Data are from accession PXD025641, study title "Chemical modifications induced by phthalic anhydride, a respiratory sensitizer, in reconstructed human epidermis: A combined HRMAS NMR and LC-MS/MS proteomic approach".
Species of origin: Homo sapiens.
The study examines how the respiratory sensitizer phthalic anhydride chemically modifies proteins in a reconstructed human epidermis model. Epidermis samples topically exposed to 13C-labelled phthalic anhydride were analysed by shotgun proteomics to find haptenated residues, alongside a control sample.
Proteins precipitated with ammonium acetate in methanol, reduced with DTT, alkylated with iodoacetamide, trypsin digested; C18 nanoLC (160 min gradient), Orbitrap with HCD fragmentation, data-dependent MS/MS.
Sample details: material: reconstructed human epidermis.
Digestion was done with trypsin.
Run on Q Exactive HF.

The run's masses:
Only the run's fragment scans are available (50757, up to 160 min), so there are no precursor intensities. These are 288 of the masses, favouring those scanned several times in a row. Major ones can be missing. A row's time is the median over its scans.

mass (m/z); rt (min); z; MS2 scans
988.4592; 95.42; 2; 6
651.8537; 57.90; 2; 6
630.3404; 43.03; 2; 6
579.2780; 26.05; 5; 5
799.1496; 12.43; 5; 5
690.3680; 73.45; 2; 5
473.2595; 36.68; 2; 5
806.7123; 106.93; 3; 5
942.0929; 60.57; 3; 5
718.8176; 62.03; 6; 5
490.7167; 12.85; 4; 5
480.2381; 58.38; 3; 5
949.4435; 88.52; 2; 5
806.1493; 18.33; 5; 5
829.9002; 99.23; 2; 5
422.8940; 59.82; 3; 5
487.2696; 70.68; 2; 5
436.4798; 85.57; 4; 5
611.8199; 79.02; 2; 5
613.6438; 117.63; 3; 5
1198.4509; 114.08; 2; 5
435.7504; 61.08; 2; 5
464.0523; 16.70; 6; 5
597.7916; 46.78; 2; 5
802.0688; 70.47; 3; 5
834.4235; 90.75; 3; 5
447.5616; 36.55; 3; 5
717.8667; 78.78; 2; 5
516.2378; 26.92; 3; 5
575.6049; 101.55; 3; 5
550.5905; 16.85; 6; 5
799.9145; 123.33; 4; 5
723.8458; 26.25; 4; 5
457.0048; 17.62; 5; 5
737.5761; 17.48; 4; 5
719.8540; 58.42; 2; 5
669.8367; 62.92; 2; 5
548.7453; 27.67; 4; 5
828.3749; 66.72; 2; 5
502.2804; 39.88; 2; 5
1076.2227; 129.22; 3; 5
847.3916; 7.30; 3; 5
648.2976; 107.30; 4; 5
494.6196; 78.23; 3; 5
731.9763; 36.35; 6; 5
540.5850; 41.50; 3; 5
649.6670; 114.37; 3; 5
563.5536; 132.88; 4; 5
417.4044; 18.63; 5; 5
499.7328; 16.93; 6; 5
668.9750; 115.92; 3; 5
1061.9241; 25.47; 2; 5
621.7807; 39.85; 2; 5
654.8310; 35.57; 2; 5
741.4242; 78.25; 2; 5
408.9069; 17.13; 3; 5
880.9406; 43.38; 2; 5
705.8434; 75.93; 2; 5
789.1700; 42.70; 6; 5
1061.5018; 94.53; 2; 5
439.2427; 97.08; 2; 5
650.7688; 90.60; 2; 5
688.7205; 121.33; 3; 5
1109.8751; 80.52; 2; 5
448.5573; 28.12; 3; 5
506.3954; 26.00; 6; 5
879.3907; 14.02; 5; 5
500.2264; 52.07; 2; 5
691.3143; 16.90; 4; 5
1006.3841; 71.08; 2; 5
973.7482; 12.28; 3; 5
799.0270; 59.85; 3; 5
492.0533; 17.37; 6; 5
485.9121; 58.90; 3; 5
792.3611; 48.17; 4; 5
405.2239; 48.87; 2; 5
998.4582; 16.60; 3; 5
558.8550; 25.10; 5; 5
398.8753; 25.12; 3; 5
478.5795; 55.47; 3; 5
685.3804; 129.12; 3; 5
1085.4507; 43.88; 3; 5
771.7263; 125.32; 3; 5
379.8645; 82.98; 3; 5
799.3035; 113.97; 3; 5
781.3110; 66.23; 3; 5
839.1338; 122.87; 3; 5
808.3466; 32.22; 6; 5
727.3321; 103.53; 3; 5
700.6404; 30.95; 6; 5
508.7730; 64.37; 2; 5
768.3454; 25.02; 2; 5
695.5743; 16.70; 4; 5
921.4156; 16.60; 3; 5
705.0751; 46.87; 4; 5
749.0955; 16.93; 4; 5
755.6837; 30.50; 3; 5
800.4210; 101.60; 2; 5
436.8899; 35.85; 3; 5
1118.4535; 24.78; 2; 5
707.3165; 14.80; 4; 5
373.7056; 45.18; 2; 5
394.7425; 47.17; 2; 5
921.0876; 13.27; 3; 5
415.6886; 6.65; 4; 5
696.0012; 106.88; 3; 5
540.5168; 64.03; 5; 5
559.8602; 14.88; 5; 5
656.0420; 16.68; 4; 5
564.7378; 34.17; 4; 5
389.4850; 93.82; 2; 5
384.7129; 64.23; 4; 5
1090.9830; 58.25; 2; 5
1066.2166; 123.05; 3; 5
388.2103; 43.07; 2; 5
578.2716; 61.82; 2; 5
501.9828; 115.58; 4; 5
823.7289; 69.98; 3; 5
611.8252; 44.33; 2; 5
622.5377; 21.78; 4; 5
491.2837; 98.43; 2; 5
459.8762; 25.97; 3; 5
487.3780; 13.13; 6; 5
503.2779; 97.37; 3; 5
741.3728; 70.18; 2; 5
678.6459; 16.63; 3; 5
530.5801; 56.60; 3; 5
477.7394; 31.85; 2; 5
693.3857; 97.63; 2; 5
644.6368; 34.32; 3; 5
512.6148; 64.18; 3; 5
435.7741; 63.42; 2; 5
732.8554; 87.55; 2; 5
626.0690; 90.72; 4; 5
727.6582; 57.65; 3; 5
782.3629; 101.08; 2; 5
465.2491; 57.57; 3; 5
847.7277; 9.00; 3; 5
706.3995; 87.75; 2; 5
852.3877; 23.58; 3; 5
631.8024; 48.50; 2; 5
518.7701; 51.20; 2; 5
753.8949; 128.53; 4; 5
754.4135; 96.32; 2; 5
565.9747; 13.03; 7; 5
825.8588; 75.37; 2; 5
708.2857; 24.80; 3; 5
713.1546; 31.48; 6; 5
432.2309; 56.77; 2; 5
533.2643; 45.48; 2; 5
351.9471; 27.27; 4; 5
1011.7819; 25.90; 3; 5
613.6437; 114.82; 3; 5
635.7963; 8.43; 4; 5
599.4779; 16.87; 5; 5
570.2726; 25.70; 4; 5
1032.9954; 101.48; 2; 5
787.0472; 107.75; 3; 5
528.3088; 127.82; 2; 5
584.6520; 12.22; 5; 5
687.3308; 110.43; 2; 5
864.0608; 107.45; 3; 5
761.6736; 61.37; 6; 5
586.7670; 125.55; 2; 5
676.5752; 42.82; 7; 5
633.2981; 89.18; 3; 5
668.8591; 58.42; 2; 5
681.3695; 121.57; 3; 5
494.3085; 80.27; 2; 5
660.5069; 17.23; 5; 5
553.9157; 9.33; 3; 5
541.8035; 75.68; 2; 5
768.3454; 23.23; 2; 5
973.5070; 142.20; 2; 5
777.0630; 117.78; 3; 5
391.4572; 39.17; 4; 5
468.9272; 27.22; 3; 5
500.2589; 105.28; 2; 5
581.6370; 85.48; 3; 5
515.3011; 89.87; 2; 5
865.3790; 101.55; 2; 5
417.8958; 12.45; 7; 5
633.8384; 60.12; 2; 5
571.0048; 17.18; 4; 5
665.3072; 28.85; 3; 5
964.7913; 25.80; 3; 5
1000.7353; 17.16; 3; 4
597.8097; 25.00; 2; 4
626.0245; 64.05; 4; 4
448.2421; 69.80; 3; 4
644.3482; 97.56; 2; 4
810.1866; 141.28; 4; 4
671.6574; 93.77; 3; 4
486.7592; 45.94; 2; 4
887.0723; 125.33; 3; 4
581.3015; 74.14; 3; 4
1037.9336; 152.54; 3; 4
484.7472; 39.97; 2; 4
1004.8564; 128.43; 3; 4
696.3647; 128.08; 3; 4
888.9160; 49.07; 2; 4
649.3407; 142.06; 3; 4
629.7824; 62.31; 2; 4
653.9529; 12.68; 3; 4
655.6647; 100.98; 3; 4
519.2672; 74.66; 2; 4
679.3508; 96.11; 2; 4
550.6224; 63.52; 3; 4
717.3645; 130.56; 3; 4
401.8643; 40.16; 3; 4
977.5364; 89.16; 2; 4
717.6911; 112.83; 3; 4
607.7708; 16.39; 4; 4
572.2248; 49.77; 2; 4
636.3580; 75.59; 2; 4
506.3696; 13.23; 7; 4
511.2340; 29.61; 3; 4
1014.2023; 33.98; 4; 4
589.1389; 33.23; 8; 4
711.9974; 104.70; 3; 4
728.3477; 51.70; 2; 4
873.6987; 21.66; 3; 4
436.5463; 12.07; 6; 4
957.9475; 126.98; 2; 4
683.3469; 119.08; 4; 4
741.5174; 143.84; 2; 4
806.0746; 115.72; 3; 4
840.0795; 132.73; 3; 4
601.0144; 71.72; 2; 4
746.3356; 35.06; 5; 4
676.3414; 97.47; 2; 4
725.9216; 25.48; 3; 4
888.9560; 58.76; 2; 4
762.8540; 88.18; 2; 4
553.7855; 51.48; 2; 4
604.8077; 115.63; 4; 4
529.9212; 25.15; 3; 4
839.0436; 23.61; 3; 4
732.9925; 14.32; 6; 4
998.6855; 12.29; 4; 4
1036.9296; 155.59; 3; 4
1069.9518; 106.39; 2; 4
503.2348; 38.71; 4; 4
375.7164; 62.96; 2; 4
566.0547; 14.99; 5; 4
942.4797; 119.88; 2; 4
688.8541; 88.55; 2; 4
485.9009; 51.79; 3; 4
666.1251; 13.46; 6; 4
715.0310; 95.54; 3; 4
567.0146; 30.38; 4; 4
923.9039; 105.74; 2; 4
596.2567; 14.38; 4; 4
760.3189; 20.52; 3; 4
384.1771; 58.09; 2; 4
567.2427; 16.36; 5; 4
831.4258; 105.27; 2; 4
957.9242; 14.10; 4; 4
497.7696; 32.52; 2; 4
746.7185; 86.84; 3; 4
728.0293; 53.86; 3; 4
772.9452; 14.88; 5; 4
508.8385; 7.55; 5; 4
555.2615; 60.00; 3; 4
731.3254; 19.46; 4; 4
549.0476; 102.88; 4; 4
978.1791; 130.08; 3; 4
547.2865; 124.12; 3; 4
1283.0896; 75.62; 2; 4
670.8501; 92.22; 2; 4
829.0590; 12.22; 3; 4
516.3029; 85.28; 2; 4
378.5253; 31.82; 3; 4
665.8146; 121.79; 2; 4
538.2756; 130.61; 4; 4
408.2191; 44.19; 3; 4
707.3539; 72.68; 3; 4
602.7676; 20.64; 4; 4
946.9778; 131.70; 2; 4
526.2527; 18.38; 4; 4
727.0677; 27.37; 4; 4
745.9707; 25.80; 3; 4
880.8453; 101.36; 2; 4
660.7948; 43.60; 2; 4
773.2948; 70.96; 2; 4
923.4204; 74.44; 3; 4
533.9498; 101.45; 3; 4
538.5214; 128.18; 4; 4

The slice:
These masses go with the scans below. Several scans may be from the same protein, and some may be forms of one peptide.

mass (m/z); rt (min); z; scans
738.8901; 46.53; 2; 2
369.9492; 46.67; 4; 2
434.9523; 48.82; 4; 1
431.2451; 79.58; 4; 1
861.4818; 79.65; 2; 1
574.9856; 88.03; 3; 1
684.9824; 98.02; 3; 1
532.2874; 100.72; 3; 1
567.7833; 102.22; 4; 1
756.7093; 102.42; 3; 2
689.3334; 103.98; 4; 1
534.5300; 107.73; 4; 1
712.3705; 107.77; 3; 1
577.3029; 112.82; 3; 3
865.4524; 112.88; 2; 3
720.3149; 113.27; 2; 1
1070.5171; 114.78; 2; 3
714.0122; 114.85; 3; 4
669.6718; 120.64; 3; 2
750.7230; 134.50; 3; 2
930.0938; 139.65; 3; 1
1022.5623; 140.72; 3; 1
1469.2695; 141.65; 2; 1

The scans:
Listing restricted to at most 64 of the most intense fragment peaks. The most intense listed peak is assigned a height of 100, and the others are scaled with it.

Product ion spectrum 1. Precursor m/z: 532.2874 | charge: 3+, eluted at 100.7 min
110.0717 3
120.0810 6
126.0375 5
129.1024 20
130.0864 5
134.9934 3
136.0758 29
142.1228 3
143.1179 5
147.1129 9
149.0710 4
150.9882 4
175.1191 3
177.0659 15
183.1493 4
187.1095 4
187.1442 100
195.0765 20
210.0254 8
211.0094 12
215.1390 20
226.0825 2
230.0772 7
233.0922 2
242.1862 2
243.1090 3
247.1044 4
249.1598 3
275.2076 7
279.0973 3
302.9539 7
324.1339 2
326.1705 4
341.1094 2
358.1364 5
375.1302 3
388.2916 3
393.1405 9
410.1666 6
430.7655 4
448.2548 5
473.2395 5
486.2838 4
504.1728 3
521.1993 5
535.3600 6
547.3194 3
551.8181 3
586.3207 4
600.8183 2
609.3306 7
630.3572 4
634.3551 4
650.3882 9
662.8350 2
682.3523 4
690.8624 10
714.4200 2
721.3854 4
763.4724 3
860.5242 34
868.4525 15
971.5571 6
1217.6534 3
Sequences that fit:
1. TLYN(deam)NQPIDFLKK, very likely, 85%
2. TLYNN(deam)QPIDFLKK, long shot, 15%
Protein: Bleomycin hydrolase (BLMH, Q13867)
Annotation for the leading candidate: 120.0810 (imm F), 129.1024 (y1-H2O), 130.0864 (y1-NH3), 136.0758 (imm Y), 147.1129 (y1), 187.1442 (a2), 215.1390 (b2), 230.0772 (int N(deam)N), 242.1862 (int LK), 243.1090 (int NQ), 275.2076 (y2), 279.0973 (int YN(deam)), 326.1705 (int PID), 358.1364 (int N(deam)NQ), 388.2916 (y3), 393.1405 (int YN(deam)N), 430.7655 (y7²⁺), 473.2395 (int PIDF), 486.2838 (y8-NH3²⁺), 521.1993 (int YN(deam)NQ), 535.3600 (y4), 551.8181 (y9²⁺), 586.3207 (int PIDFL), 600.8183 (y10-NH3²⁺), 609.3306 (y10²⁺), 650.3882 (y5), 682.3523 (y11-NH3²⁺), 690.8624 (y11²⁺), 714.4200 (int PIDFLK), 763.4724 (y6), 860.5242 (y7), 971.5571 (y8-NH3), 1217.6534 (y10)

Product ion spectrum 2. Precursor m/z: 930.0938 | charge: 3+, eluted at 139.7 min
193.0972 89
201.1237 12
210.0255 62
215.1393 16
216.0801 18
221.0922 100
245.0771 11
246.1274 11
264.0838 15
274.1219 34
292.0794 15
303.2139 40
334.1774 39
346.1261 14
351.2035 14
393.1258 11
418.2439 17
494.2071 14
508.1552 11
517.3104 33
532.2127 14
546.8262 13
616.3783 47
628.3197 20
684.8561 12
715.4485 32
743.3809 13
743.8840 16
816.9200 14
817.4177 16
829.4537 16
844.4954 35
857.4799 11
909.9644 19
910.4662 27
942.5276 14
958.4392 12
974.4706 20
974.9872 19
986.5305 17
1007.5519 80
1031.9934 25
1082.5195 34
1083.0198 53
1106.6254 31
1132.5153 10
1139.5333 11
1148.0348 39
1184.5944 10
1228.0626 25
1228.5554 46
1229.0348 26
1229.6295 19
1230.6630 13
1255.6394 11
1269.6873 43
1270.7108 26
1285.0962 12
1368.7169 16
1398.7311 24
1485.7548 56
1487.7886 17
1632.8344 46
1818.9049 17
Sequences that fit:
1. GYLC(cam)MTDEWFSEYVYEVVVDRK, near certain, 99%
Protein: Bleomycin hydrolase (BLMH, Q13867)
Annotation: 193.0972 (a2), 221.0922 (b2), 245.0771 (int DE), 246.1274 (int LC(cam)-CO), 264.0838 (int C(cam)M-CO), 274.1219 (int LC(cam)), 292.0794 (int C(cam)M), 303.2139 (y2), 334.1774 (b3), 346.1261 (int TDE), 393.1258 (int C(cam)MT), 418.2439 (y3), 494.2071 (b4), 508.1552 (int C(cam)MTD), 517.3104 (y4), 616.3783 (y5), 715.4485 (y6), 743.3809 (y12²⁺), 743.8840 (y12²⁺ iso1), 816.9200 (y13²⁺), 817.4177 (y13²⁺ iso1), 844.4954 (y7), 909.9644 (y14²⁺), 910.4662 (y14²⁺ iso1), 974.4706 (y15²⁺), 1007.5519 (y8), 1031.9934 (y16²⁺), 1082.5195 (y17²⁺), 1083.0198 (y17²⁺ iso1), 1106.6254 (y9), 1139.5333 (y18-NH3²⁺), 1148.0348 (y18²⁺), 1228.0626 (y19²⁺), 1228.5554 (y19²⁺ iso1), 1269.6873 (y10), 1398.7311 (y11), 1485.7548 (y12), 1632.8344 (y13), 1818.9049 (y14)

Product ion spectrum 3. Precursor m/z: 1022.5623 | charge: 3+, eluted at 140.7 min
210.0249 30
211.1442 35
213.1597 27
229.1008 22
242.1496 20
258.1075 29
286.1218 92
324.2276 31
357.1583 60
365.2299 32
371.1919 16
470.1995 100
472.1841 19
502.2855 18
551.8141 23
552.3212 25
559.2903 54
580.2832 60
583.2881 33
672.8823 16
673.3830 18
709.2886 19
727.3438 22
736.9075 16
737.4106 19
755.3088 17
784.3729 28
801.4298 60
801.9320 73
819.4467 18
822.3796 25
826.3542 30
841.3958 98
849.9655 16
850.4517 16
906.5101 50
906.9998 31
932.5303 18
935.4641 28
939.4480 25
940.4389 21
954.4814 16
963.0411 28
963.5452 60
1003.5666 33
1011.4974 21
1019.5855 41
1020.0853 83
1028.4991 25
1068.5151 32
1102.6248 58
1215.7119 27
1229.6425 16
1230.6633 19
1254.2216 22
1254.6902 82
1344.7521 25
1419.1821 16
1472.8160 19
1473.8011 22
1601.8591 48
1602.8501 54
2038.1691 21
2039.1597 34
Sequences that fit:
1. KHVPEEVLAVLEQEPIILPAWDPMGALA, very likely, 90%
Protein: Bleomycin hydrolase (BLMH, Q13867)
Annotation: 242.1496 (int GAL), 286.1218 (int PMG), 324.2276 (int PII), 357.1583 (int PMGA), 365.2299 (b3), 371.1919 (int LEQ), 502.2855 (b9²⁺), 551.8141 (b10²⁺), 552.3212 (b10²⁺ iso1), 559.2903 (y6), 672.8823 (b12²⁺), 673.3830 (b12²⁺ iso1), 736.9075 (b13²⁺), 737.4106 (b13²⁺ iso1), 801.4298 (b14²⁺), 801.9320 (b14²⁺ iso1), 819.4467 (b7), 849.9655 (b15²⁺), 906.5101 (b16²⁺), 932.5303 (b8), 963.0411 (b17²⁺), 963.5452 (b17²⁺ iso1), 1003.5666 (b9), 1019.5855 (b18²⁺), 1020.0853 (b18²⁺ iso1), 1028.4991 (y10), 1102.6248 (b10), 1215.7119 (b11), 1344.7521 (b12), 1472.8160 (b13), 1601.8591 (b14), 1602.8501 (b14 iso1), 2038.1691 (b18), 2039.1597 (b18 iso1)

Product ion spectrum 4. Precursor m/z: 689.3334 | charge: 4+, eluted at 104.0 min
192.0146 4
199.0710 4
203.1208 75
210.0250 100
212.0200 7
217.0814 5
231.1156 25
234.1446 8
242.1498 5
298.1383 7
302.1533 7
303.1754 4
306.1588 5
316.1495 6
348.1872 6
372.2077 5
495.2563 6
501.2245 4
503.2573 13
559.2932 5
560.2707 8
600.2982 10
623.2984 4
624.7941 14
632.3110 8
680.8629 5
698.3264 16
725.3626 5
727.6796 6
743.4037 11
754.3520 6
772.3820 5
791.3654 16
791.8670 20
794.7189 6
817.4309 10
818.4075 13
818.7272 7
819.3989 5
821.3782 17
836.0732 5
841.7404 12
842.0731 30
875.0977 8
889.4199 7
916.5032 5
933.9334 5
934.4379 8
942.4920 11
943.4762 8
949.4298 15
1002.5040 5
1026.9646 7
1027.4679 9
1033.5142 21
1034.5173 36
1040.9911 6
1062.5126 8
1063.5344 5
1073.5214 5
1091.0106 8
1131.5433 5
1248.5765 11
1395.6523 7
Sequences that fit:
1. MVAASIKDGEAVWFGC(cam)DVGKHFNSK with an M+1 precursor, near certain, 99%
Protein: Bleomycin hydrolase (BLMH, Q13867)
Annotation: 203.1208 (a2), 231.1156 (b2), 234.1446 (y2), 242.1498 (int VAA), 302.1533 (b3), 348.1872 (y3), 495.2563 (y4), 624.7941 (y11²⁺), 632.3110 (y5), 698.3264 (y12²⁺), 727.6796 (y19³⁺), 791.3654 (y13²⁺), 791.8670 (y13²⁺ iso1), 817.4309 (y7), 841.7404 (y23³⁺), 842.0731 (y23³⁺ iso1), 916.5032 (y8), 1026.9646 (y18²⁺), 1027.4679 (y18²⁺ iso1), 1073.5214 (b11), 1091.0106 (y19²⁺), 1248.5765 (y11), 1395.6523 (y12)

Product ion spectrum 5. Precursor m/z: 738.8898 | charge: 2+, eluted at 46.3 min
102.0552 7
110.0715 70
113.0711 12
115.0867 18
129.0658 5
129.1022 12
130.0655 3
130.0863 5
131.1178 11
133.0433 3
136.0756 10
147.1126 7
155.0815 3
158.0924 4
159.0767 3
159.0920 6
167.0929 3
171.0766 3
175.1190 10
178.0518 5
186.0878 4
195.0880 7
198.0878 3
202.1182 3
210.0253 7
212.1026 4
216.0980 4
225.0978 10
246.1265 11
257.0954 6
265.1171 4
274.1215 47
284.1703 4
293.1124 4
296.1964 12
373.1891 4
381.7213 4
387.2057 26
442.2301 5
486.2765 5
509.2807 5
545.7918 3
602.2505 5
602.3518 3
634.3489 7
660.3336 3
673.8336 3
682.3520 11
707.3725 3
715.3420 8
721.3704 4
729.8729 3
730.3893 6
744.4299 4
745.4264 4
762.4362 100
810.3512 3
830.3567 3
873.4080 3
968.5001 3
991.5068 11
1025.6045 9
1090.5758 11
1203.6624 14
Sequences that fit:
1. IC(cam)LVNDPRPQHK, near certain, 99%
Protein: Bleomycin hydrolase (BLMH, Q13867)
Annotation: 110.0715 (imm H), 129.1022 (y1-H2O), 130.0863 (y1-NH3), 133.0433 (imm C(cam)), 147.1126 (y1), 246.1265 (a2), 274.1215 (b2), 284.1703 (y2), 373.1891 (int C(cam)LV), 381.7213 (y6²⁺), 387.2057 (b3), 442.2301 (int LVND), 486.2765 (b4), 509.2807 (y4), 545.7918 (y9²⁺), 673.8336 (y11-NH3²⁺), 682.3520 (y11²⁺), 715.3420 (b6), 762.4362 (y6), 968.5001 (b8), 991.5068 (y8), 1090.5758 (y9), 1203.6624 (y10)

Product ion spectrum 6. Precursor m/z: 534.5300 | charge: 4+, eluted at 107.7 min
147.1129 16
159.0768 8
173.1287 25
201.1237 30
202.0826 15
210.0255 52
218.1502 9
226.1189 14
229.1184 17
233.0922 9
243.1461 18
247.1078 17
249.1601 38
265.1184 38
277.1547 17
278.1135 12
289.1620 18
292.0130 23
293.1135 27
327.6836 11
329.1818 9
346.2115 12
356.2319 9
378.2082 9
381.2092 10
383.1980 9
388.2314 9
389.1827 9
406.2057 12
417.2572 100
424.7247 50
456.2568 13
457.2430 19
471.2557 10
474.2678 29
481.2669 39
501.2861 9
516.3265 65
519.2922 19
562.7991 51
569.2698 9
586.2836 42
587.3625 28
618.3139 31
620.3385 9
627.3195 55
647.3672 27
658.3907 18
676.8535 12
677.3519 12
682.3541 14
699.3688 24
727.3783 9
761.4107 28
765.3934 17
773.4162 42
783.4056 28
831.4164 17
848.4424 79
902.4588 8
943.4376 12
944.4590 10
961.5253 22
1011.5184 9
Sequences that fit:
1. YNKLYTVEYLSNMVGGRK, near certain, 99%
Protein: Bleomycin hydrolase (BLMH, Q13867)
Annotation: 147.1129 (y1), 173.1287 (int TV-CO), 201.1237 (int TV), 202.0826 (int SN), 229.1184 (int VE), 243.1461 (int NK), 247.1078 (int YT-H2O), 249.1601 (int LY-CO), 265.1184 (int YT), 277.1547 (int LY), 278.1135 (b2), 293.1135 (int EY), 356.2319 (int NKL), 381.2092 (y7²⁺), 383.1980 (b6-H2O²⁺), 389.1827 (b3-NH3), 406.2057 (b3), 417.2572 (y4), 424.7247 (y8²⁺), 481.2669 (y9²⁺), 501.2861 (b4-H2O), 516.3265 (y5), 519.2922 (b4), 562.7991 (y10²⁺), 618.3139 (y11-H2O²⁺), 627.3195 (y11²⁺), 647.3672 (y6), 676.8535 (y12²⁺), 677.3519 (y12²⁺ iso1), 682.3541 (b5), 727.3783 (y13²⁺), 761.4107 (y7), 765.3934 (b6-H2O), 783.4056 (b6), 831.4164 (y8-NH3), 848.4424 (y8), 961.5253 (y9), 1011.5184 (b8)

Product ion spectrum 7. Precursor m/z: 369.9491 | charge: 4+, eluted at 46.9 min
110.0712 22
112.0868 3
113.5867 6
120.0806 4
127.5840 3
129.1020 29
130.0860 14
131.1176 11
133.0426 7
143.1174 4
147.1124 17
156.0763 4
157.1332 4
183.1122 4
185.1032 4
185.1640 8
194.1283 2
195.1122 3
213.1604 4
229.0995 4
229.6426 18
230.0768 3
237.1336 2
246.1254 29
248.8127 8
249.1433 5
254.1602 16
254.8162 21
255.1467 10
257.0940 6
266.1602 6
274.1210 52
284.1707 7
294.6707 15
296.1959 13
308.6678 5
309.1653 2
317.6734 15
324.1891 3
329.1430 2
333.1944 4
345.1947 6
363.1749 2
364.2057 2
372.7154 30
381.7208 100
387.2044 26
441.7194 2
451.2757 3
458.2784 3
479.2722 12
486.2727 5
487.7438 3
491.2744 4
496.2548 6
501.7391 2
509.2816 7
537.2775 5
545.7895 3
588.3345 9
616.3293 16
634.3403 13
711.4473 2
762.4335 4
The same neutral mass as scan 5, at another charge. The peaks in common include that scan's b3, b4, y1, y2, y4, y6, y6²⁺ and y9²⁺.
Sequences that fit:
1. IC(cam)LVNDPRPQHK, near certain, 99%
Protein: Bleomycin hydrolase (BLMH, Q13867)
Annotation: 110.0712 (imm H), 112.0868 (imm R-NH3), 129.1020 (y1-H2O), 130.0860 (y1-NH3), 133.0426 (imm C(cam)), 147.1124 (y1), 185.1640 (int LV-CO), 213.1604 (int LV), 230.0768 (int ND), 246.1254 (a2), 254.1602 (int PR), 254.8162 (y6³⁺), 255.1467 (y4²⁺), 266.1602 (y2-H2O), 274.1210 (b2), 284.1707 (y2), 329.1430 (int VND), 333.1944 (y5²⁺), 363.1749 (int PQH), 381.7208 (y6²⁺), 387.2044 (b3), 458.2784 (a4), 479.2722 (int PRPQ), 486.2727 (b4), 487.7438 (y8-NH3²⁺), 491.2744 (y4-H2O), 496.2548 (y8²⁺), 509.2816 (y4), 537.2775 (y9-NH3²⁺), 545.7895 (y9²⁺), 616.3293 (int PRPQH), 762.4335 (y6)

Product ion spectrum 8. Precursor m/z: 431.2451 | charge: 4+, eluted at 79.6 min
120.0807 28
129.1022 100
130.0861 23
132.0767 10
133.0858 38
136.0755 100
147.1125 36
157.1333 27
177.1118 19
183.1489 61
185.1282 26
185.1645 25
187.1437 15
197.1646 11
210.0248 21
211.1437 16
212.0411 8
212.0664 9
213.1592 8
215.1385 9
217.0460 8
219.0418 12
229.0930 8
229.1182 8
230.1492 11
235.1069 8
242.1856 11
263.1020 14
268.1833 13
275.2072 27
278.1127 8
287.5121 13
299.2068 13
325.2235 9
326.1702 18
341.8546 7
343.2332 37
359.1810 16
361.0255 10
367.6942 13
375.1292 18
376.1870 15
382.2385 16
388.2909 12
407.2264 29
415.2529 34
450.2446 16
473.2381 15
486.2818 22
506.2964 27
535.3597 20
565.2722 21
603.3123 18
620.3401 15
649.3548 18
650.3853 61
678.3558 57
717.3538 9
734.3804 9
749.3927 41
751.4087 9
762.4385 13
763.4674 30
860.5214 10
Compared with scan 1, this peptide measures about 127.11 Da heavier. Recurring here: that scan's y1, y2, y3, y4, y5, y6 and y7.
Sequences that fit:
1. KTLYNNQPIDFLKK, near certain, 99%
Protein: Bleomycin hydrolase (BLMH, Q13867)
Annotation: 120.0807 (imm F), 129.1022 (y1-H2O), 130.0861 (y1-NH3), 136.0755 (imm Y), 147.1125 (y1), 183.1489 (int PI-CO), 187.1437 (int TL-CO), 211.1437 (int PI), 215.1385 (int TL), 229.0930 (int NN), 229.1182 (int ID), 230.1492 (b2), 235.1069 (int DF-CO), 242.1856 (int LK), 263.1020 (int DF), 268.1833 (y4²⁺), 275.2072 (y2), 278.1127 (int YN), 287.5121 (y7³⁺), 325.2235 (b3-H2O), 326.1702 (int PID), 343.2332 (b3), 359.1810 (b6-NH3²⁺), 367.6942 (b6²⁺), 376.1870 (int IDF), 382.2385 (y6²⁺), 388.2909 (y3), 473.2381 (int PIDF), 486.2818 (y8-NH3²⁺), 506.2964 (b4), 535.3597 (y4), 603.3123 (b5-NH3), 620.3401 (b5), 650.3853 (y5), 717.3538 (b6-NH3), 734.3804 (b6), 763.4674 (y6), 860.5214 (y7)
Apparently also in the isolation window: IALDFQR/2 at m/z 431.74, with 185.1282 (b2), 450.2446 (y3), 565.2722 (y4), 678.3558 (y5), 749.3927 (y6)

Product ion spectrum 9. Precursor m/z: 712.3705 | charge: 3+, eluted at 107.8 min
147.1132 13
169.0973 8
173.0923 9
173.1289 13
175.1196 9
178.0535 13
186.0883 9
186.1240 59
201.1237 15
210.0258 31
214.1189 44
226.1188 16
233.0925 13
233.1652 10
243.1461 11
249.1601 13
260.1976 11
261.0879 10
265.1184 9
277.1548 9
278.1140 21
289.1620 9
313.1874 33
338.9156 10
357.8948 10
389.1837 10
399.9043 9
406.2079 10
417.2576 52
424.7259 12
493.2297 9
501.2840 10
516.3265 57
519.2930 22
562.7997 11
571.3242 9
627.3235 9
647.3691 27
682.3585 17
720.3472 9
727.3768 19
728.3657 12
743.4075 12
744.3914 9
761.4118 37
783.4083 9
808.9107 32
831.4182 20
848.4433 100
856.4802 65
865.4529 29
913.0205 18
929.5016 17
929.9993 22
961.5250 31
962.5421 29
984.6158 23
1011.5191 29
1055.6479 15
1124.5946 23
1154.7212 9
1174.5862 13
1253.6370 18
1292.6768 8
The same neutral mass as scan 6, at another charge and at about the same time. Shared peaks include scan 6's y6, y7, y8, y8²⁺, y9, y10²⁺, y11²⁺ and y13²⁺.
Sequences that fit:
1. YNKLYTVEYLSNMVGGRK, near certain, 99%
Protein: Bleomycin hydrolase (BLMH, Q13867)
Annotation: 147.1132 (y1), 173.1289 (int TV-CO), 201.1237 (int TV), 243.1461 (int NK), 249.1601 (int LY-CO), 261.0879 (b2-NH3), 265.1184 (int YT), 277.1548 (int LY), 278.1140 (b2), 389.1837 (b3-NH3), 406.2079 (b3), 417.2576 (y4), 424.7259 (y8²⁺), 493.2297 (int YTVE), 501.2840 (b4-H2O), 516.3265 (y5), 519.2930 (b4), 562.7997 (y10²⁺), 627.3235 (y11²⁺), 647.3691 (y6), 682.3585 (b5), 727.3768 (y13²⁺), 744.3914 (y7-NH3), 761.4118 (y7), 783.4083 (b6), 808.9107 (y14²⁺), 831.4182 (y8-NH3), 848.4433 (y8), 865.4529 (y15²⁺), 929.5016 (y16²⁺), 929.9993 (y16²⁺ iso1), 961.5250 (y9), 1011.5191 (b8), 1124.5946 (y10), 1174.5862 (b9), 1253.6370 (y11)
Apparently also in the isolation window: NVVLPTETEVAPAKDVTLLK/3 at m/z 713.08, with 214.1189 (b2), 260.1976 (y2), 313.1874 (b3), 984.6158 (y9), 1055.6479 (y10), 1154.7212 (y11)

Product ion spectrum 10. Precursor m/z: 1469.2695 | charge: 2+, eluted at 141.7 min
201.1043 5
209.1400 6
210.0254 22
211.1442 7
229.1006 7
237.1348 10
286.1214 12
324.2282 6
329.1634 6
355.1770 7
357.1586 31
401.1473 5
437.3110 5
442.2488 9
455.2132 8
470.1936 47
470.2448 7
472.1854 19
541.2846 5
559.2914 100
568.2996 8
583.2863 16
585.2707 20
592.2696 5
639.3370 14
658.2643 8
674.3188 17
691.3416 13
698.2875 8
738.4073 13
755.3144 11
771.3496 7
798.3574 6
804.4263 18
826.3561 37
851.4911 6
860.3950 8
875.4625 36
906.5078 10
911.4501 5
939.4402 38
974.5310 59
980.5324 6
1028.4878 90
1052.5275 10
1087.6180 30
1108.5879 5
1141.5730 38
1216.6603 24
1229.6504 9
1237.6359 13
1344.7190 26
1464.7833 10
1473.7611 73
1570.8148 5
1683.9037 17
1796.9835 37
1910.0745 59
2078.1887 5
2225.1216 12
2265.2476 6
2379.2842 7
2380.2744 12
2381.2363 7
Sequences that fit:
1. HVPEEVLAVLEQEPIILPAWDPMGALA, near certain, 99%
Protein: Bleomycin hydrolase (BLMH, Q13867)
Annotation: 201.1043 (int PM-CO), 209.1400 (a2), 211.1442 (int PI), 229.1006 (int PM), 237.1348 (b2), 286.1214 (int PMG), 324.2282 (int PII), 355.1770 (int PAW), 357.1586 (int PMGA), 401.1473 (int DPMG), 437.3110 (int PIIL), 455.2132 (int VPEE), 470.2448 (int PMGAL), 559.2914 (y6), 568.2996 (int PEEVL), 592.2696 (b5), 639.3370 (int PEEVLA), 674.3188 (y7), 691.3416 (b6), 804.4263 (b7), 860.3950 (y8), 875.4625 (b8), 974.5310 (b9), 1028.4878 (y10), 1087.6180 (b10), 1141.5730 (y11), 1216.6603 (b11), 1229.6504 (b22-H2O²⁺), 1344.7190 (b12), 1464.7833 (y14), 1473.7611 (b13), 1570.8148 (b14), 1683.9037 (b15), 1796.9835 (b16), 1910.0745 (b17)

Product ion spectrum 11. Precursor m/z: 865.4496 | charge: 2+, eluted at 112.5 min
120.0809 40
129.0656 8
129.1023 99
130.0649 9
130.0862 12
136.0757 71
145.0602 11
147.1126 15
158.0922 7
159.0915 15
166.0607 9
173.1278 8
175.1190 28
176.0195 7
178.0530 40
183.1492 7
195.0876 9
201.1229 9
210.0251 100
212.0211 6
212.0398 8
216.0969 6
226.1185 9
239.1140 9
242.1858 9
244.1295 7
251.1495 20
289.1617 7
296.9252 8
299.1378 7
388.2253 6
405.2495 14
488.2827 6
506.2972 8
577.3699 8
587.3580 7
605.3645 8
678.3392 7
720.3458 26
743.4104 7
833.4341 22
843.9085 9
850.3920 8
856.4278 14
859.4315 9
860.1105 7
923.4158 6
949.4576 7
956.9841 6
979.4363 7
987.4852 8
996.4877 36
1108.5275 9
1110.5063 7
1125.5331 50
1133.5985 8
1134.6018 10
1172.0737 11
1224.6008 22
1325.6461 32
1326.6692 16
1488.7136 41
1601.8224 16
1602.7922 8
Sequences that fit:
1. KLYTVEYLSNMVGGR, near certain, 99%
Protein: Bleomycin hydrolase (BLMH, Q13867)
Annotation: 136.0757 (imm Y), 158.0922 (y1-NH3), 175.1190 (y1), 242.1858 (b2), 289.1617 (y3), 405.2495 (b3), 488.2827 (b4-H2O), 506.2972 (b4), 577.3699 (a5), 587.3580 (b5-H2O), 605.3645 (b5), 720.3458 (y7), 833.4341 (y8), 996.4877 (y9), 1125.5331 (y10), 1224.6008 (y11), 1325.6461 (y12), 1488.7136 (y13)

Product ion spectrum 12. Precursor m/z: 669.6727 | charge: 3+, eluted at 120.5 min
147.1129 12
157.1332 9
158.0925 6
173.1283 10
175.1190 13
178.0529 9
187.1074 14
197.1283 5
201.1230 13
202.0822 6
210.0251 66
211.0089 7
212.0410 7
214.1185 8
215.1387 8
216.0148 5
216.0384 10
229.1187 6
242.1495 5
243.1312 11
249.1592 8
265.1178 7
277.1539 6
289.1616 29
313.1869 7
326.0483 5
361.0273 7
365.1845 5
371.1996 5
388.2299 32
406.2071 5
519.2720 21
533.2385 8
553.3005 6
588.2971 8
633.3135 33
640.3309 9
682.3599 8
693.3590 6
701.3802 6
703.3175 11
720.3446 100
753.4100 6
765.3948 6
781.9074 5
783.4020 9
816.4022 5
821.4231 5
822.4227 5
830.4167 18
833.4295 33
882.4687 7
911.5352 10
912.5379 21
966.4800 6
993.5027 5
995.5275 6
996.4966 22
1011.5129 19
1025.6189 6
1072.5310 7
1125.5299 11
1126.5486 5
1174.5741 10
Against scan 9, this peptide measures about 128.09 Da lighter. The peaks in common include scan 9's b3, b5, b6, b8 and b9. Shifted by that mass: that scan's y4 to 289.1616 (y3 here), y5 to 388.2299 (y4 here), y6 to 519.2720 (y5 here), y7 to 633.3135 (y6 here), y8 to 720.3446 (y7 here).
Sequences that fit:
1. YNKLYTVEYLSNMVGGR, near certain, 99%
Protein: Bleomycin hydrolase (BLMH, Q13867)
Annotation: 158.0925 (y1-NH3), 173.1283 (int TV-CO), 175.1190 (y1), 201.1230 (int TV), 202.0822 (int SN), 214.1185 (int VGG), 229.1187 (int VE), 249.1592 (int LY-CO), 265.1178 (int YT), 277.1539 (int LY), 289.1616 (y3), 371.1996 (y4-NH3), 388.2299 (y4), 406.2071 (b3), 519.2720 (y5), 633.3135 (y6), 682.3599 (b5), 703.3175 (y7-NH3), 720.3446 (y7), 765.3948 (b6-H2O), 783.4020 (b6), 816.4022 (y8-NH3), 833.4295 (y8), 882.4687 (b7), 993.5027 (b8-H2O), 996.4966 (y9), 1011.5129 (b8), 1125.5299 (y10), 1174.5741 (b9)

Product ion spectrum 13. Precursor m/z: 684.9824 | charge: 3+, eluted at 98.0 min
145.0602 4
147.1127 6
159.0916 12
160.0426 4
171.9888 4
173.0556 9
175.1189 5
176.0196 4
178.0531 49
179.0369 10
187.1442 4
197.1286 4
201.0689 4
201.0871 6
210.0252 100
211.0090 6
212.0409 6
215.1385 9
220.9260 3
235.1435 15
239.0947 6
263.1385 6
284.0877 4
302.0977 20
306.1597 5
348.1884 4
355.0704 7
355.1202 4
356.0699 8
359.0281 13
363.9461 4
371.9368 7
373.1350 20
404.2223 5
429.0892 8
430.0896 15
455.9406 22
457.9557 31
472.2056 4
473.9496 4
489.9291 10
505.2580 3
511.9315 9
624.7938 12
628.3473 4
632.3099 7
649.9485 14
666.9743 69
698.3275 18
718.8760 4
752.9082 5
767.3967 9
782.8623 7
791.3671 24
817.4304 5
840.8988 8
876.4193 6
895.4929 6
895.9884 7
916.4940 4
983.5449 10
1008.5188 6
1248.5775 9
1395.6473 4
Sequences that fit:
1. DGEAVWFGC(cam)DVGKHFNSK, near certain, 99%
Protein: Bleomycin hydrolase (BLMH, Q13867)
Annotation: 145.0602 (a2), 147.1127 (y1), 159.0916 (imm W), 173.0556 (b2), 284.0877 (b3-H2O), 302.0977 (b3), 348.1884 (y3), 373.1350 (b4), 472.2056 (b5), 624.7938 (y11²⁺), 632.3099 (y5), 698.3275 (y12²⁺), 791.3671 (y13²⁺), 817.4304 (y7), 840.8988 (y14²⁺), 876.4193 (y15²⁺), 916.4940 (y8), 1248.5775 (y11), 1395.6473 (y12)

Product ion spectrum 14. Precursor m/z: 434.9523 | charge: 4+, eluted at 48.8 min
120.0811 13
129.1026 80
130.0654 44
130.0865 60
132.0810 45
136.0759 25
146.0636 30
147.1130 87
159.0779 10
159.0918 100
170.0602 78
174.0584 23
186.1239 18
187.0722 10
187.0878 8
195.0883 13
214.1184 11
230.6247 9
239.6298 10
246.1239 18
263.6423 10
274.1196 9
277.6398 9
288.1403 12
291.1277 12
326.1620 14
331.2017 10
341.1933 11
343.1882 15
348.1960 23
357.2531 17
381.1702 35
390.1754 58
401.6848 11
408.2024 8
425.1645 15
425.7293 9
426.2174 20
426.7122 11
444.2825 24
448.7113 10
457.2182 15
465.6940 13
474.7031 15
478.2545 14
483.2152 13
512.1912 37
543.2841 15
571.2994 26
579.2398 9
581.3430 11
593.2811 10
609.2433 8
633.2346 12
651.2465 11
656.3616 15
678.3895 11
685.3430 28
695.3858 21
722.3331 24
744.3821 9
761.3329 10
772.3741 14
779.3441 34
Sequences that fit:
1. WRVENSWGEDHGHK, near certain, 99%
Protein: Bleomycin hydrolase (BLMH, Q13867)
Annotation: 129.1026 (y1-H2O), 130.0865 (y1-NH3), 147.1130 (y1), 159.0779 (int GE-CO), 159.0918 (imm W), 187.0722 (int GE), 195.0883 (int HG), 239.6298 (y4²⁺), 246.1239 (int SW-CO), 274.1196 (int SW), 277.6398 (b4-NH3²⁺), 288.1403 (y5-H2O²⁺), 326.1620 (b2-NH3), 341.1933 (y3), 343.1882 (b2), 381.1702 (y7-H2O²⁺), 390.1754 (y7²⁺), 474.7031 (y8-NH3²⁺), 478.2545 (y4), 483.2152 (y8²⁺), 571.2994 (b4), 593.2811 (y5), 685.3430 (b5), 744.3821 (a6), 761.3329 (y7-H2O), 772.3741 (b6), 779.3441 (y7)

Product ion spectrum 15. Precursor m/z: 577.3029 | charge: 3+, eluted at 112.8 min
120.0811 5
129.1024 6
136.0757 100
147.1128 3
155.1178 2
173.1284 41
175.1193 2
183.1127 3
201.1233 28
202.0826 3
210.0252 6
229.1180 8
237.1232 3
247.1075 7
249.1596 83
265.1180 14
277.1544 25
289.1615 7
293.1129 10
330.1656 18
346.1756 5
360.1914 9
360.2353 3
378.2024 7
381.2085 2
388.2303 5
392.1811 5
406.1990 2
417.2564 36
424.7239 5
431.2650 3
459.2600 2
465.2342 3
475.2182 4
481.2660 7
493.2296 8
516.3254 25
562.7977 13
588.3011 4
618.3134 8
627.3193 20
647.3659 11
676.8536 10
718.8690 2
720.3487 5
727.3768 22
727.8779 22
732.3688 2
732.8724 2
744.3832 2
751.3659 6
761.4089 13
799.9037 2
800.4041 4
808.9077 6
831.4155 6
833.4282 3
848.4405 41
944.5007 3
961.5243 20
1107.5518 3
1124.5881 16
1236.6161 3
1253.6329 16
Compared with scan 9, this peptide measures about 405.20 Da lighter. Shared peaks include that scan's y8²⁺, y9, y10, y10²⁺, y11, y11²⁺, y13²⁺ and y14²⁺. Shifted by that mass: that scan's b5 to 277.1544 (b2 here), b6 to 378.2024 (b3 here).
Sequences that fit:
1. LYTVEYLSNMVGGRK, near certain, 99%
Protein: Bleomycin hydrolase (BLMH, Q13867)
Annotation: 129.1024 (y1-H2O), 136.0757 (imm Y), 147.1128 (y1), 173.1284 (int TV-CO), 183.1127 (int TV-H2O), 201.1233 (int TV), 202.0826 (int SN), 229.1180 (int VE), 237.1232 (int YT-CO), 247.1075 (int YT-H2O), 249.1596 (a2), 265.1180 (int YT), 277.1544 (b2), 293.1129 (int EY), 330.1656 (int TVE), 360.1914 (b3-H2O), 360.2353 (y3), 378.2024 (b3), 381.2085 (y7²⁺), 392.1811 (int VEY), 406.1990 (int EYL), 417.2564 (y4), 424.7239 (y8²⁺), 459.2600 (b4-H2O), 481.2660 (y9²⁺), 493.2296 (int YTVE), 516.3254 (y5), 562.7977 (y10²⁺), 588.3011 (b5-H2O), 618.3134 (y11-H2O²⁺), 627.3193 (y11²⁺), 647.3659 (y6), 676.8536 (y12²⁺), 718.8690 (y13-NH3²⁺), 727.3768 (y13²⁺), 727.8779 (y13²⁺ iso1), 744.3832 (y7-NH3), 751.3659 (b6-H2O), 761.4089 (y7), 799.9037 (y14-H2O²⁺), 800.4041 (y14-H2O²⁺ iso1), 808.9077 (y14²⁺), 831.4155 (y8-NH3), 848.4405 (y8), 944.5007 (y9-NH3), 961.5243 (y9), 1107.5518 (y10-NH3), 1124.5881 (y10), 1253.6329 (y11)

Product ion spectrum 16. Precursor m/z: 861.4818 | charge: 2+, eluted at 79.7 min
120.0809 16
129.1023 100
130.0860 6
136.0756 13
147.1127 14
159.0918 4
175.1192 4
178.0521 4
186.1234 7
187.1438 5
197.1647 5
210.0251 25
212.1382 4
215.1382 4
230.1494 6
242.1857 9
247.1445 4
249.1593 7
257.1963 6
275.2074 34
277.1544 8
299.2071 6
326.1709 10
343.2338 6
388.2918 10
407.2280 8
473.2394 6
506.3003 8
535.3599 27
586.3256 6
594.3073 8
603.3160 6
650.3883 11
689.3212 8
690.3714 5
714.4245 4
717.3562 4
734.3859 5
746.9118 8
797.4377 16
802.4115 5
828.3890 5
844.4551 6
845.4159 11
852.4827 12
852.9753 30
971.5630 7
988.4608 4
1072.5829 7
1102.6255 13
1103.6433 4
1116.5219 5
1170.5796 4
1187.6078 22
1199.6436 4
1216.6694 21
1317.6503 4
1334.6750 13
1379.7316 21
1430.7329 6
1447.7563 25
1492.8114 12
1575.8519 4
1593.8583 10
The same neutral mass as scan 8, at another charge and at about the same time. Recurring here: that scan's b3, b4, b6, y1, y2, y3, y4 and y5.
Sequences that fit:
1. KTLYNNQPIDFLKK, near certain, 99%
Protein: Bleomycin hydrolase (BLMH, Q13867)
Annotation: 120.0809 (imm F), 129.1023 (y1-H2O), 130.0860 (y1-NH3), 136.0756 (imm Y), 147.1127 (y1), 187.1438 (int TL-CO), 212.1382 (b2-H2O), 215.1382 (int TL), 230.1494 (b2), 242.1857 (int LK), 249.1593 (int LY-CO), 257.1963 (y2-H2O), 275.2074 (y2), 277.1544 (int LY), 326.1709 (int PID), 343.2338 (b3), 388.2918 (y3), 473.2394 (int PIDF), 506.3003 (b4), 535.3599 (y4), 586.3256 (int PIDFL), 594.3073 (b10²⁺), 603.3160 (b5-NH3), 650.3883 (y5), 690.3714 (y11²⁺), 717.3562 (b6-NH3), 734.3859 (b6), 746.9118 (y12²⁺), 797.4377 (y13²⁺), 845.4159 (b7-NH3), 852.4827 (precursor-H2O²⁺), 852.9753 (precursor-NH3²⁺), 971.5630 (y8-NH3), 1072.5829 (b9), 1102.6255 (y9), 1170.5796 (b10-NH3), 1187.6078 (b10), 1199.6436 (y10-NH3), 1216.6694 (y10), 1317.6503 (b11-NH3), 1334.6750 (b11), 1379.7316 (y11), 1430.7329 (b12-NH3), 1447.7563 (b12), 1492.8114 (y12), 1575.8519 (b13), 1593.8583 (y13)

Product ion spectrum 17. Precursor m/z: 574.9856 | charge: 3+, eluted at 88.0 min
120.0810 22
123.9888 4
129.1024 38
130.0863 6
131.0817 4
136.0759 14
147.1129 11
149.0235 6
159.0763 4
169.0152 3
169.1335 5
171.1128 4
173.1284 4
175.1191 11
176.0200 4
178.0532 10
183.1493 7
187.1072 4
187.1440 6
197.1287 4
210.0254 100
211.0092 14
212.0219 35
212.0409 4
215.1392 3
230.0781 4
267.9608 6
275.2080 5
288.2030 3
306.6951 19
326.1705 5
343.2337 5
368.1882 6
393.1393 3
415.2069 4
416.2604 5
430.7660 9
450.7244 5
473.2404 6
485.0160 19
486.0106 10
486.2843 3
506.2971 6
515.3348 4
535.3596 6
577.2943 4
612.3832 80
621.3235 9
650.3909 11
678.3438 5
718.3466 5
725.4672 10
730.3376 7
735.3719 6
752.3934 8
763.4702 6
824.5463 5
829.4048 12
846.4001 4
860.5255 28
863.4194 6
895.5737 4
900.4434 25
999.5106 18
Relative to scan 8, this peptide measures about 0.98 Da heavier. Shared peaks include scan 8's b3, b4, y1, y2, y4, y5, y6 and y7. Shifted by that mass, divided by the ion's charge: that scan's b5 to 621.3235, b6 to 735.3719, b6²⁺ to 368.1882.
Sequences that fit:
1. KTLYN(deam)NQPIDFLKK, very likely, 85%
2. KTLYNN(deam)QPIDFLKK, long shot, 15%
Protein: Bleomycin hydrolase (BLMH, Q13867)
Annotation for the leading candidate: 120.0810 (imm F), 129.1024 (y1-H2O), 130.0863 (y1-NH3), 136.0759 (imm Y), 147.1129 (y1), 275.2080 (y2), 326.1705 (int PID), 343.2337 (b3), 368.1882 (b6²⁺), 393.1393 (int YN(deam)N), 430.7660 (y7²⁺), 473.2404 (int PIDF), 486.2843 (y8-NH3²⁺), 506.2971 (b4), 535.3596 (y4), 621.3235 (b5), 650.3909 (y5), 718.3466 (b6-NH3), 735.3719 (b6), 763.4702 (y6), 846.4001 (b7-NH3), 860.5255 (y7), 863.4194 (b7)

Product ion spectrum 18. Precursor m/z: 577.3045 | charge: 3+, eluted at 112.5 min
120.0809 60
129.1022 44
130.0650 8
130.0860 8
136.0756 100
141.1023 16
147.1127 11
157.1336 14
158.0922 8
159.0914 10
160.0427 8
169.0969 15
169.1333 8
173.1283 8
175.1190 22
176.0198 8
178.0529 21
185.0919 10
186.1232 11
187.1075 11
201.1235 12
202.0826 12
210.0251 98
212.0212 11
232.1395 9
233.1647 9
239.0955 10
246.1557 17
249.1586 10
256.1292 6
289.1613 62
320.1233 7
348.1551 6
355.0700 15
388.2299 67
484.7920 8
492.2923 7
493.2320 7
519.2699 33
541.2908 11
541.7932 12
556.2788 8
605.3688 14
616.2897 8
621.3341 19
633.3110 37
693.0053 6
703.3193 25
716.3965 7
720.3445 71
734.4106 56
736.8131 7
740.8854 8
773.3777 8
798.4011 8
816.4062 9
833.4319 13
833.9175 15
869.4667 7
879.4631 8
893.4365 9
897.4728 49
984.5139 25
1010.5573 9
Same neutral mass as scan 11, in a different charge state and at about the same time. Shared peaks include scan 11's b5, y1, y3, y7 and y8.
Sequences that fit:
1. KLYTVEYLSNMVGGR, near certain, 99%
Protein: Bleomycin hydrolase (BLMH, Q13867)
Annotation: 136.0756 (imm Y), 158.0922 (y1-NH3), 173.1283 (int TV-CO), 175.1190 (y1), 201.1235 (int TV), 202.0826 (int SN), 232.1395 (y2), 289.1613 (y3), 388.2299 (y4), 493.2320 (int YTVE), 519.2699 (y5), 605.3688 (b5), 616.2897 (y6-NH3), 633.3110 (y6), 703.3193 (y7-NH3), 716.3965 (b6-H2O), 720.3445 (y7), 734.4106 (b6), 740.8854 (b13-H2O²⁺), 816.4062 (y8-NH3), 833.4319 (y8), 879.4631 (b7-H2O), 897.4728 (b7), 1010.5573 (b8)

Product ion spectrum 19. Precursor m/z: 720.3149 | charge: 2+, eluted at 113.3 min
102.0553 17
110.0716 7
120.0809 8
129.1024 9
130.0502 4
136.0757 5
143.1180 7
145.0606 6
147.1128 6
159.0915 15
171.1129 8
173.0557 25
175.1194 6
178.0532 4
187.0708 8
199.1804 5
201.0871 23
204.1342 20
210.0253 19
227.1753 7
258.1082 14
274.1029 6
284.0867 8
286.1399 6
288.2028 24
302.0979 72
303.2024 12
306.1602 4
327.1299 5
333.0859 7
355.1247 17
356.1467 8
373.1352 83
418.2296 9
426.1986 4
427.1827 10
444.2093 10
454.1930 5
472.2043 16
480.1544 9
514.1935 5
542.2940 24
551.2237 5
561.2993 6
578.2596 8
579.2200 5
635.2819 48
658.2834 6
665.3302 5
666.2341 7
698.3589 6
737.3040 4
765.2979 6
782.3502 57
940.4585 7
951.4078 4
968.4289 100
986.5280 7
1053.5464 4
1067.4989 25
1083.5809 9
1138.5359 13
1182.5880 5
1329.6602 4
Relative to scan 13, the neutral mass is about 613.31 Da lighter. Shared peaks include that scan's b2, b3, b4, b5 and y1. Shifted by that mass: scan 13's y11 to 635.2819 (y6 here), y12 to 782.3502 (y7 here).
Sequences that fit:
1. DGEAVWFGC(cam)DVGK, near certain, 99%
Protein: Bleomycin hydrolase (BLMH, Q13867)
Annotation: 102.0553 (imm E), 120.0809 (imm F), 129.1024 (y1-H2O), 143.1180 (int AV-CO), 145.0606 (a2), 147.1128 (y1), 159.0915 (imm W), 171.1129 (int AV), 173.0557 (b2), 187.0708 (int GE), 201.0871 (int EA), 204.1342 (y2), 258.1082 (int GEA), 274.1029 (a3), 284.0867 (b3-H2O), 302.0979 (b3), 303.2024 (y3), 333.0859 (int GC(cam)D), 355.1247 (b4-H2O), 373.1352 (b4), 418.2296 (y4), 444.2093 (a5), 454.1930 (b5-H2O), 472.2043 (b5), 480.1544 (int FGC(cam)D), 578.2596 (y5), 635.2819 (y6), 658.2834 (b6), 782.3502 (y7), 951.4078 (y8-NH3), 968.4289 (y8), 1067.4989 (y9), 1138.5359 (y10)

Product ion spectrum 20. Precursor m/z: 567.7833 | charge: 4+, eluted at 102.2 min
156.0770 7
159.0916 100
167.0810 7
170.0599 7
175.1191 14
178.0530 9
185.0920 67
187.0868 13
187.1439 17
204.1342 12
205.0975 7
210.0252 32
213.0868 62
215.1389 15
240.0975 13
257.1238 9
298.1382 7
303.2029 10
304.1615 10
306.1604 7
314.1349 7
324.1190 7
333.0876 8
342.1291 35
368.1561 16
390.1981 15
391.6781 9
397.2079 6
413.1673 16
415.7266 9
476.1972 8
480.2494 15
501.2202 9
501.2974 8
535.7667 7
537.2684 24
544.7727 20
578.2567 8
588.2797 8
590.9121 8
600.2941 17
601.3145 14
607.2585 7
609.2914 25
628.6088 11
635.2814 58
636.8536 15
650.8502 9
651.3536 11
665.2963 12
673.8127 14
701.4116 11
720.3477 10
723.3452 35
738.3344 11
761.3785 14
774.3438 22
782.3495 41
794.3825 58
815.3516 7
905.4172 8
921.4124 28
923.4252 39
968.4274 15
Compared with scan 19, the neutral mass is about 828.49 Da heavier. The peaks in common include scan 19's y2, y3, y5, y6, y7 and y8.
Sequences that fit:
1. KMVAASIKDGEAVWFGC(cam)DVGK, very likely, 90%
Protein: Bleomycin hydrolase (BLMH, Q13867)
Annotation: 159.0916 (imm W), 204.1342 (y2), 303.2029 (y3), 333.0876 (int GC(cam)D), 391.6781 (y7²⁺), 578.2567 (y5), 601.3145 (b12²⁺), 635.2814 (y6), 650.8502 (b13²⁺), 651.3536 (b13²⁺ iso1), 782.3495 (y7), 968.4274 (y8)

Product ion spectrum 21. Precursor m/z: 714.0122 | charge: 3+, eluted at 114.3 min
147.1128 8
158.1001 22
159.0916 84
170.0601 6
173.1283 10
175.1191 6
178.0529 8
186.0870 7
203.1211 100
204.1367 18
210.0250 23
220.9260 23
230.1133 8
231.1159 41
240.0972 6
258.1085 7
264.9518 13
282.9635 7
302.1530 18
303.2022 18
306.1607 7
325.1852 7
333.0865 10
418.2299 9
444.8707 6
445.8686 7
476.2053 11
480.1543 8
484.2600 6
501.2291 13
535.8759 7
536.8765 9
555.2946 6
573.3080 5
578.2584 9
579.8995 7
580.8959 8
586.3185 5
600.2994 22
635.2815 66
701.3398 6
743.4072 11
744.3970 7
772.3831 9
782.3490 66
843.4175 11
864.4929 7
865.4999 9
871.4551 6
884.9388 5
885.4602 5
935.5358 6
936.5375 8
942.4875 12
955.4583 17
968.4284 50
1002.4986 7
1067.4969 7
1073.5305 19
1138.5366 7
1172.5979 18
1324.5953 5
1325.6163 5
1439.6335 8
Compared with scan 20, the neutral mass is about 128.09 Da lighter. The peaks in common include that scan's y2, y3, y5, y6, y7 and y8.
Sequences that fit:
1. MVAASIKDGEAVWFGC(cam)DVGK, near certain, 99%
Protein: Bleomycin hydrolase (BLMH, Q13867)
Annotation: 147.1128 (y1), 159.0916 (imm W), 203.1211 (a2), 204.1367 (y2), 230.1133 (int AAS), 231.1159 (b2), 240.0972 (int GEA-H2O), 258.1085 (int GEA), 302.1530 (b3), 303.2022 (y3), 333.0865 (int GC(cam)D), 418.2299 (y4), 476.2053 (y8-NH3²⁺), 480.1543 (int FGC(cam)D), 555.2946 (b6-H2O), 573.3080 (b6), 578.2584 (y5), 635.2815 (y6), 782.3490 (y7), 955.4583 (y18²⁺), 968.4284 (y8), 1002.4986 (b10), 1067.4969 (y9), 1073.5305 (b11), 1138.5366 (y10), 1172.5979 (b12), 1324.5953 (y12), 1439.6335 (y13)

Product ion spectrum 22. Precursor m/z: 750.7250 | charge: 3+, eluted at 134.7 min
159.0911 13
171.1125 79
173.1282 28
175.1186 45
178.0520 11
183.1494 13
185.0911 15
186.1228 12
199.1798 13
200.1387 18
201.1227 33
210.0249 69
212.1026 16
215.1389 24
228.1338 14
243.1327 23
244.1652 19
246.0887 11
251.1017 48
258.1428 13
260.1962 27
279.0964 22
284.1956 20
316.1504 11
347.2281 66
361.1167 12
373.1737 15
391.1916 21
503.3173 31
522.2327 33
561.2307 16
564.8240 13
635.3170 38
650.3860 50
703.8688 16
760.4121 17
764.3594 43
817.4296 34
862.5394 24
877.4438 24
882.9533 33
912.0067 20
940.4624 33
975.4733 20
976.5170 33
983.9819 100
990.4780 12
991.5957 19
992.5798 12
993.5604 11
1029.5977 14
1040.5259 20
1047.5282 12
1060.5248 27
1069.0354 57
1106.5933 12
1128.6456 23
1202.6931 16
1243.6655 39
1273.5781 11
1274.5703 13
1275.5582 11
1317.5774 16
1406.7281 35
Sequences that fit:
1. LGLSDMNLYDHELVFGVSLK, very likely, 90%
Protein: Bleomycin hydrolase (BLMH, Q13867)
Annotation: 171.1125 (b2), 173.1282 (int LS-CO), 200.1387 (int NL-CO), 201.1227 (int LS), 215.1389 (y4-NH3²⁺), 228.1338 (int NL), 243.1327 (int EL), 246.0887 (int MN), 251.1017 (int YD-CO), 258.1428 (int GLS), 260.1962 (y2), 279.0964 (int YD), 284.1956 (b3), 316.1504 (int LSD), 347.2281 (y3), 361.1167 (int DMN), 373.1737 (int GLSD), 503.3173 (y5), 564.8240 (y10²⁺), 650.3860 (y6), 703.8688 (y12²⁺), 760.4121 (y13²⁺), 817.4296 (y14²⁺), 862.5394 (y8), 882.9533 (y15²⁺), 940.4624 (y16²⁺), 975.4733 (y17-NH3²⁺), 983.9819 (y17²⁺), 1040.5259 (y18²⁺), 1060.5248 (y19-NH3²⁺), 1069.0354 (y19²⁺), 1128.6456 (y10), 1243.6655 (y11), 1406.7281 (y12)

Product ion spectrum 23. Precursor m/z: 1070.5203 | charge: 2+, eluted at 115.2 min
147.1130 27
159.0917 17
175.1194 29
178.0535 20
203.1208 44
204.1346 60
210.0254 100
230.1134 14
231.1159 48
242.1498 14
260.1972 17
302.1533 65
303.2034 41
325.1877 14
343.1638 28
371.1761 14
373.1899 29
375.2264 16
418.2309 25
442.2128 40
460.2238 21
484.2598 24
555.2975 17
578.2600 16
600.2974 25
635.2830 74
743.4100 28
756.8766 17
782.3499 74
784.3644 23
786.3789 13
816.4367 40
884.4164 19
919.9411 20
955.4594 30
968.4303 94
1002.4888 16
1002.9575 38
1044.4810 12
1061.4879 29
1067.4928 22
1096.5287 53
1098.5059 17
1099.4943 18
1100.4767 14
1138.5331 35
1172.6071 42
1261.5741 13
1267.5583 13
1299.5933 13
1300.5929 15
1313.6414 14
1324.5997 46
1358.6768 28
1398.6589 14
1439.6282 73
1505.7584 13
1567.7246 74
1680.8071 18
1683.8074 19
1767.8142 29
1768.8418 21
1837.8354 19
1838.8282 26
The same neutral mass as scan 21, at another charge. Recurring here: scan 21's y6, y7, y8, y9, y10, y12, y13 and y18²⁺.
Sequences that fit:
1. MVAASIKDGEAVWFGC(cam)DVGK, very likely, 90%
Protein: Bleomycin hydrolase (BLMH, Q13867)
Annotation: 147.1130 (y1), 159.0917 (imm W), 203.1208 (a2), 204.1346 (y2), 230.1134 (int AAS), 231.1159 (b2), 242.1498 (int VAA), 302.1533 (b3), 303.2034 (y3), 373.1899 (b4), 418.2309 (y4), 442.2128 (b5-H2O), 460.2238 (b5), 555.2975 (b6-H2O), 578.2600 (y5), 635.2830 (y6), 782.3499 (y7), 784.3644 (y14²⁺), 816.4367 (b8), 884.4164 (y16²⁺), 919.9411 (y17²⁺), 955.4594 (y18²⁺), 968.4303 (y8), 1002.4888 (b10), 1067.4928 (y9), 1138.5331 (y10), 1172.6071 (b12), 1324.5997 (y12), 1358.6768 (b13), 1439.6282 (y13), 1505.7584 (b14), 1567.7246 (y14), 1680.8071 (y15), 1837.8354 (b17), 1838.8282 (b17 iso1)

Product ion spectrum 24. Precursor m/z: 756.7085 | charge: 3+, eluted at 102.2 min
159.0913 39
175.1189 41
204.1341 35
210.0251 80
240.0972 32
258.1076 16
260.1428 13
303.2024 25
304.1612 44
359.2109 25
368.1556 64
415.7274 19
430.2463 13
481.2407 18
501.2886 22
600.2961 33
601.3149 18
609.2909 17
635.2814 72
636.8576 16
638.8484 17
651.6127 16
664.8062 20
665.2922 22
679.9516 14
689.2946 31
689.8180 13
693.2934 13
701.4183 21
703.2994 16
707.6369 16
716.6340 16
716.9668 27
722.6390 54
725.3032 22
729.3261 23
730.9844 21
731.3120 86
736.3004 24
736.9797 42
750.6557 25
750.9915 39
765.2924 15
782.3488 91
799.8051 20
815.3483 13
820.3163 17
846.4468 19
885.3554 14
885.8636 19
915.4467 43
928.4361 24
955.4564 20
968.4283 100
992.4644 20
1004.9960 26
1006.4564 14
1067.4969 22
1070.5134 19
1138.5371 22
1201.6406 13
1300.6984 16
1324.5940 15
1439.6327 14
Same neutral mass as scan 20, at another charge and at about the same time. Shared peaks include that scan's b12²⁺, y2, y3, y6, y7 and y8.
Sequences that fit:
1. KMVAASIKDGEAVWFGC(cam)DVGK, near certain, 99%
Protein: Bleomycin hydrolase (BLMH, Q13867)
Annotation: 159.0913 (imm W), 204.1341 (y2), 240.0972 (int GEA-H2O), 258.1076 (int GEA), 260.1428 (b2), 303.2024 (y3), 359.2109 (b3), 430.2463 (b4), 501.2886 (b5), 601.3149 (b12²⁺), 635.2814 (y6), 782.3488 (y7), 955.4564 (y18²⁺), 968.4283 (y8), 1004.9960 (y19²⁺), 1067.4969 (y9), 1070.5134 (y20²⁺), 1138.5371 (y10), 1300.6984 (b13), 1324.5940 (y12), 1439.6327 (y13)

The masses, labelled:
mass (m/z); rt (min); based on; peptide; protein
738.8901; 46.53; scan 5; IC(cam)LVNDPRPQHK; BLMH
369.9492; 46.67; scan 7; IC(cam)LVNDPRPQHK; BLMH
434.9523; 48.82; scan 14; WRVENSWGEDHGHK; BLMH
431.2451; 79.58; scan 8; KTLYNNQPIDFLKK; BLMH
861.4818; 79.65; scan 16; KTLYNNQPIDFLKK; BLMH
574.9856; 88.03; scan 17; KTLYN(deam)NQPIDFLKK (site uncertain); BLMH
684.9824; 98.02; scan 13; DGEAVWFGC(cam)DVGKHFNSK; BLMH
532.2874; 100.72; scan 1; TLYN(deam)NQPIDFLKK (site uncertain); BLMH
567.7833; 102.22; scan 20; KMVAASIKDGEAVWFGC(cam)DVGK; BLMH
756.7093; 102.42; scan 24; KMVAASIKDGEAVWFGC(cam)DVGK; BLMH
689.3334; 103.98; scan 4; MVAASIKDGEAVWFGC(cam)DVGKHFNSK with an M+1 precursor; BLMH
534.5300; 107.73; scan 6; YNKLYTVEYLSNMVGGRK; BLMH
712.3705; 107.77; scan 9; YNKLYTVEYLSNMVGGRK; BLMH
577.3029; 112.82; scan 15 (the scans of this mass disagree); LYTVEYLSNMVGGRK; BLMH
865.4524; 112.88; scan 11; KLYTVEYLSNMVGGR; BLMH
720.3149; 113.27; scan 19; DGEAVWFGC(cam)DVGK; BLMH
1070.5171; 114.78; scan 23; MVAASIKDGEAVWFGC(cam)DVGK; BLMH
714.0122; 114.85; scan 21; MVAASIKDGEAVWFGC(cam)DVGK; BLMH
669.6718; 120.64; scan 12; YNKLYTVEYLSNMVGGR; BLMH
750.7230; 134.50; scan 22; LGLSDMNLYDHELVFGVSLK; BLMH
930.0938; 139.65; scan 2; GYLC(cam)MTDEWFSEYVYEVVVDRK; BLMH
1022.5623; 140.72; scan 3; KHVPEEVLAVLEQEPIILPAWDPMGALA; BLMH
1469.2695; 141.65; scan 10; HVPEEVLAVLEQEPIILPAWDPMGALA; BLMH

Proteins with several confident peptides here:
- Scans 1, 2, 3, 4, 5, 6, 7, 8, 9, 10, 11, 12, 13, 14, 15, 16, 17, 18, 19, 20, 21, 22, 23 and 24: 17 peptides of Bleomycin hydrolase (BLMH, Q13867). These scans cover residues 268-355 and 392-454 of its 455 residues.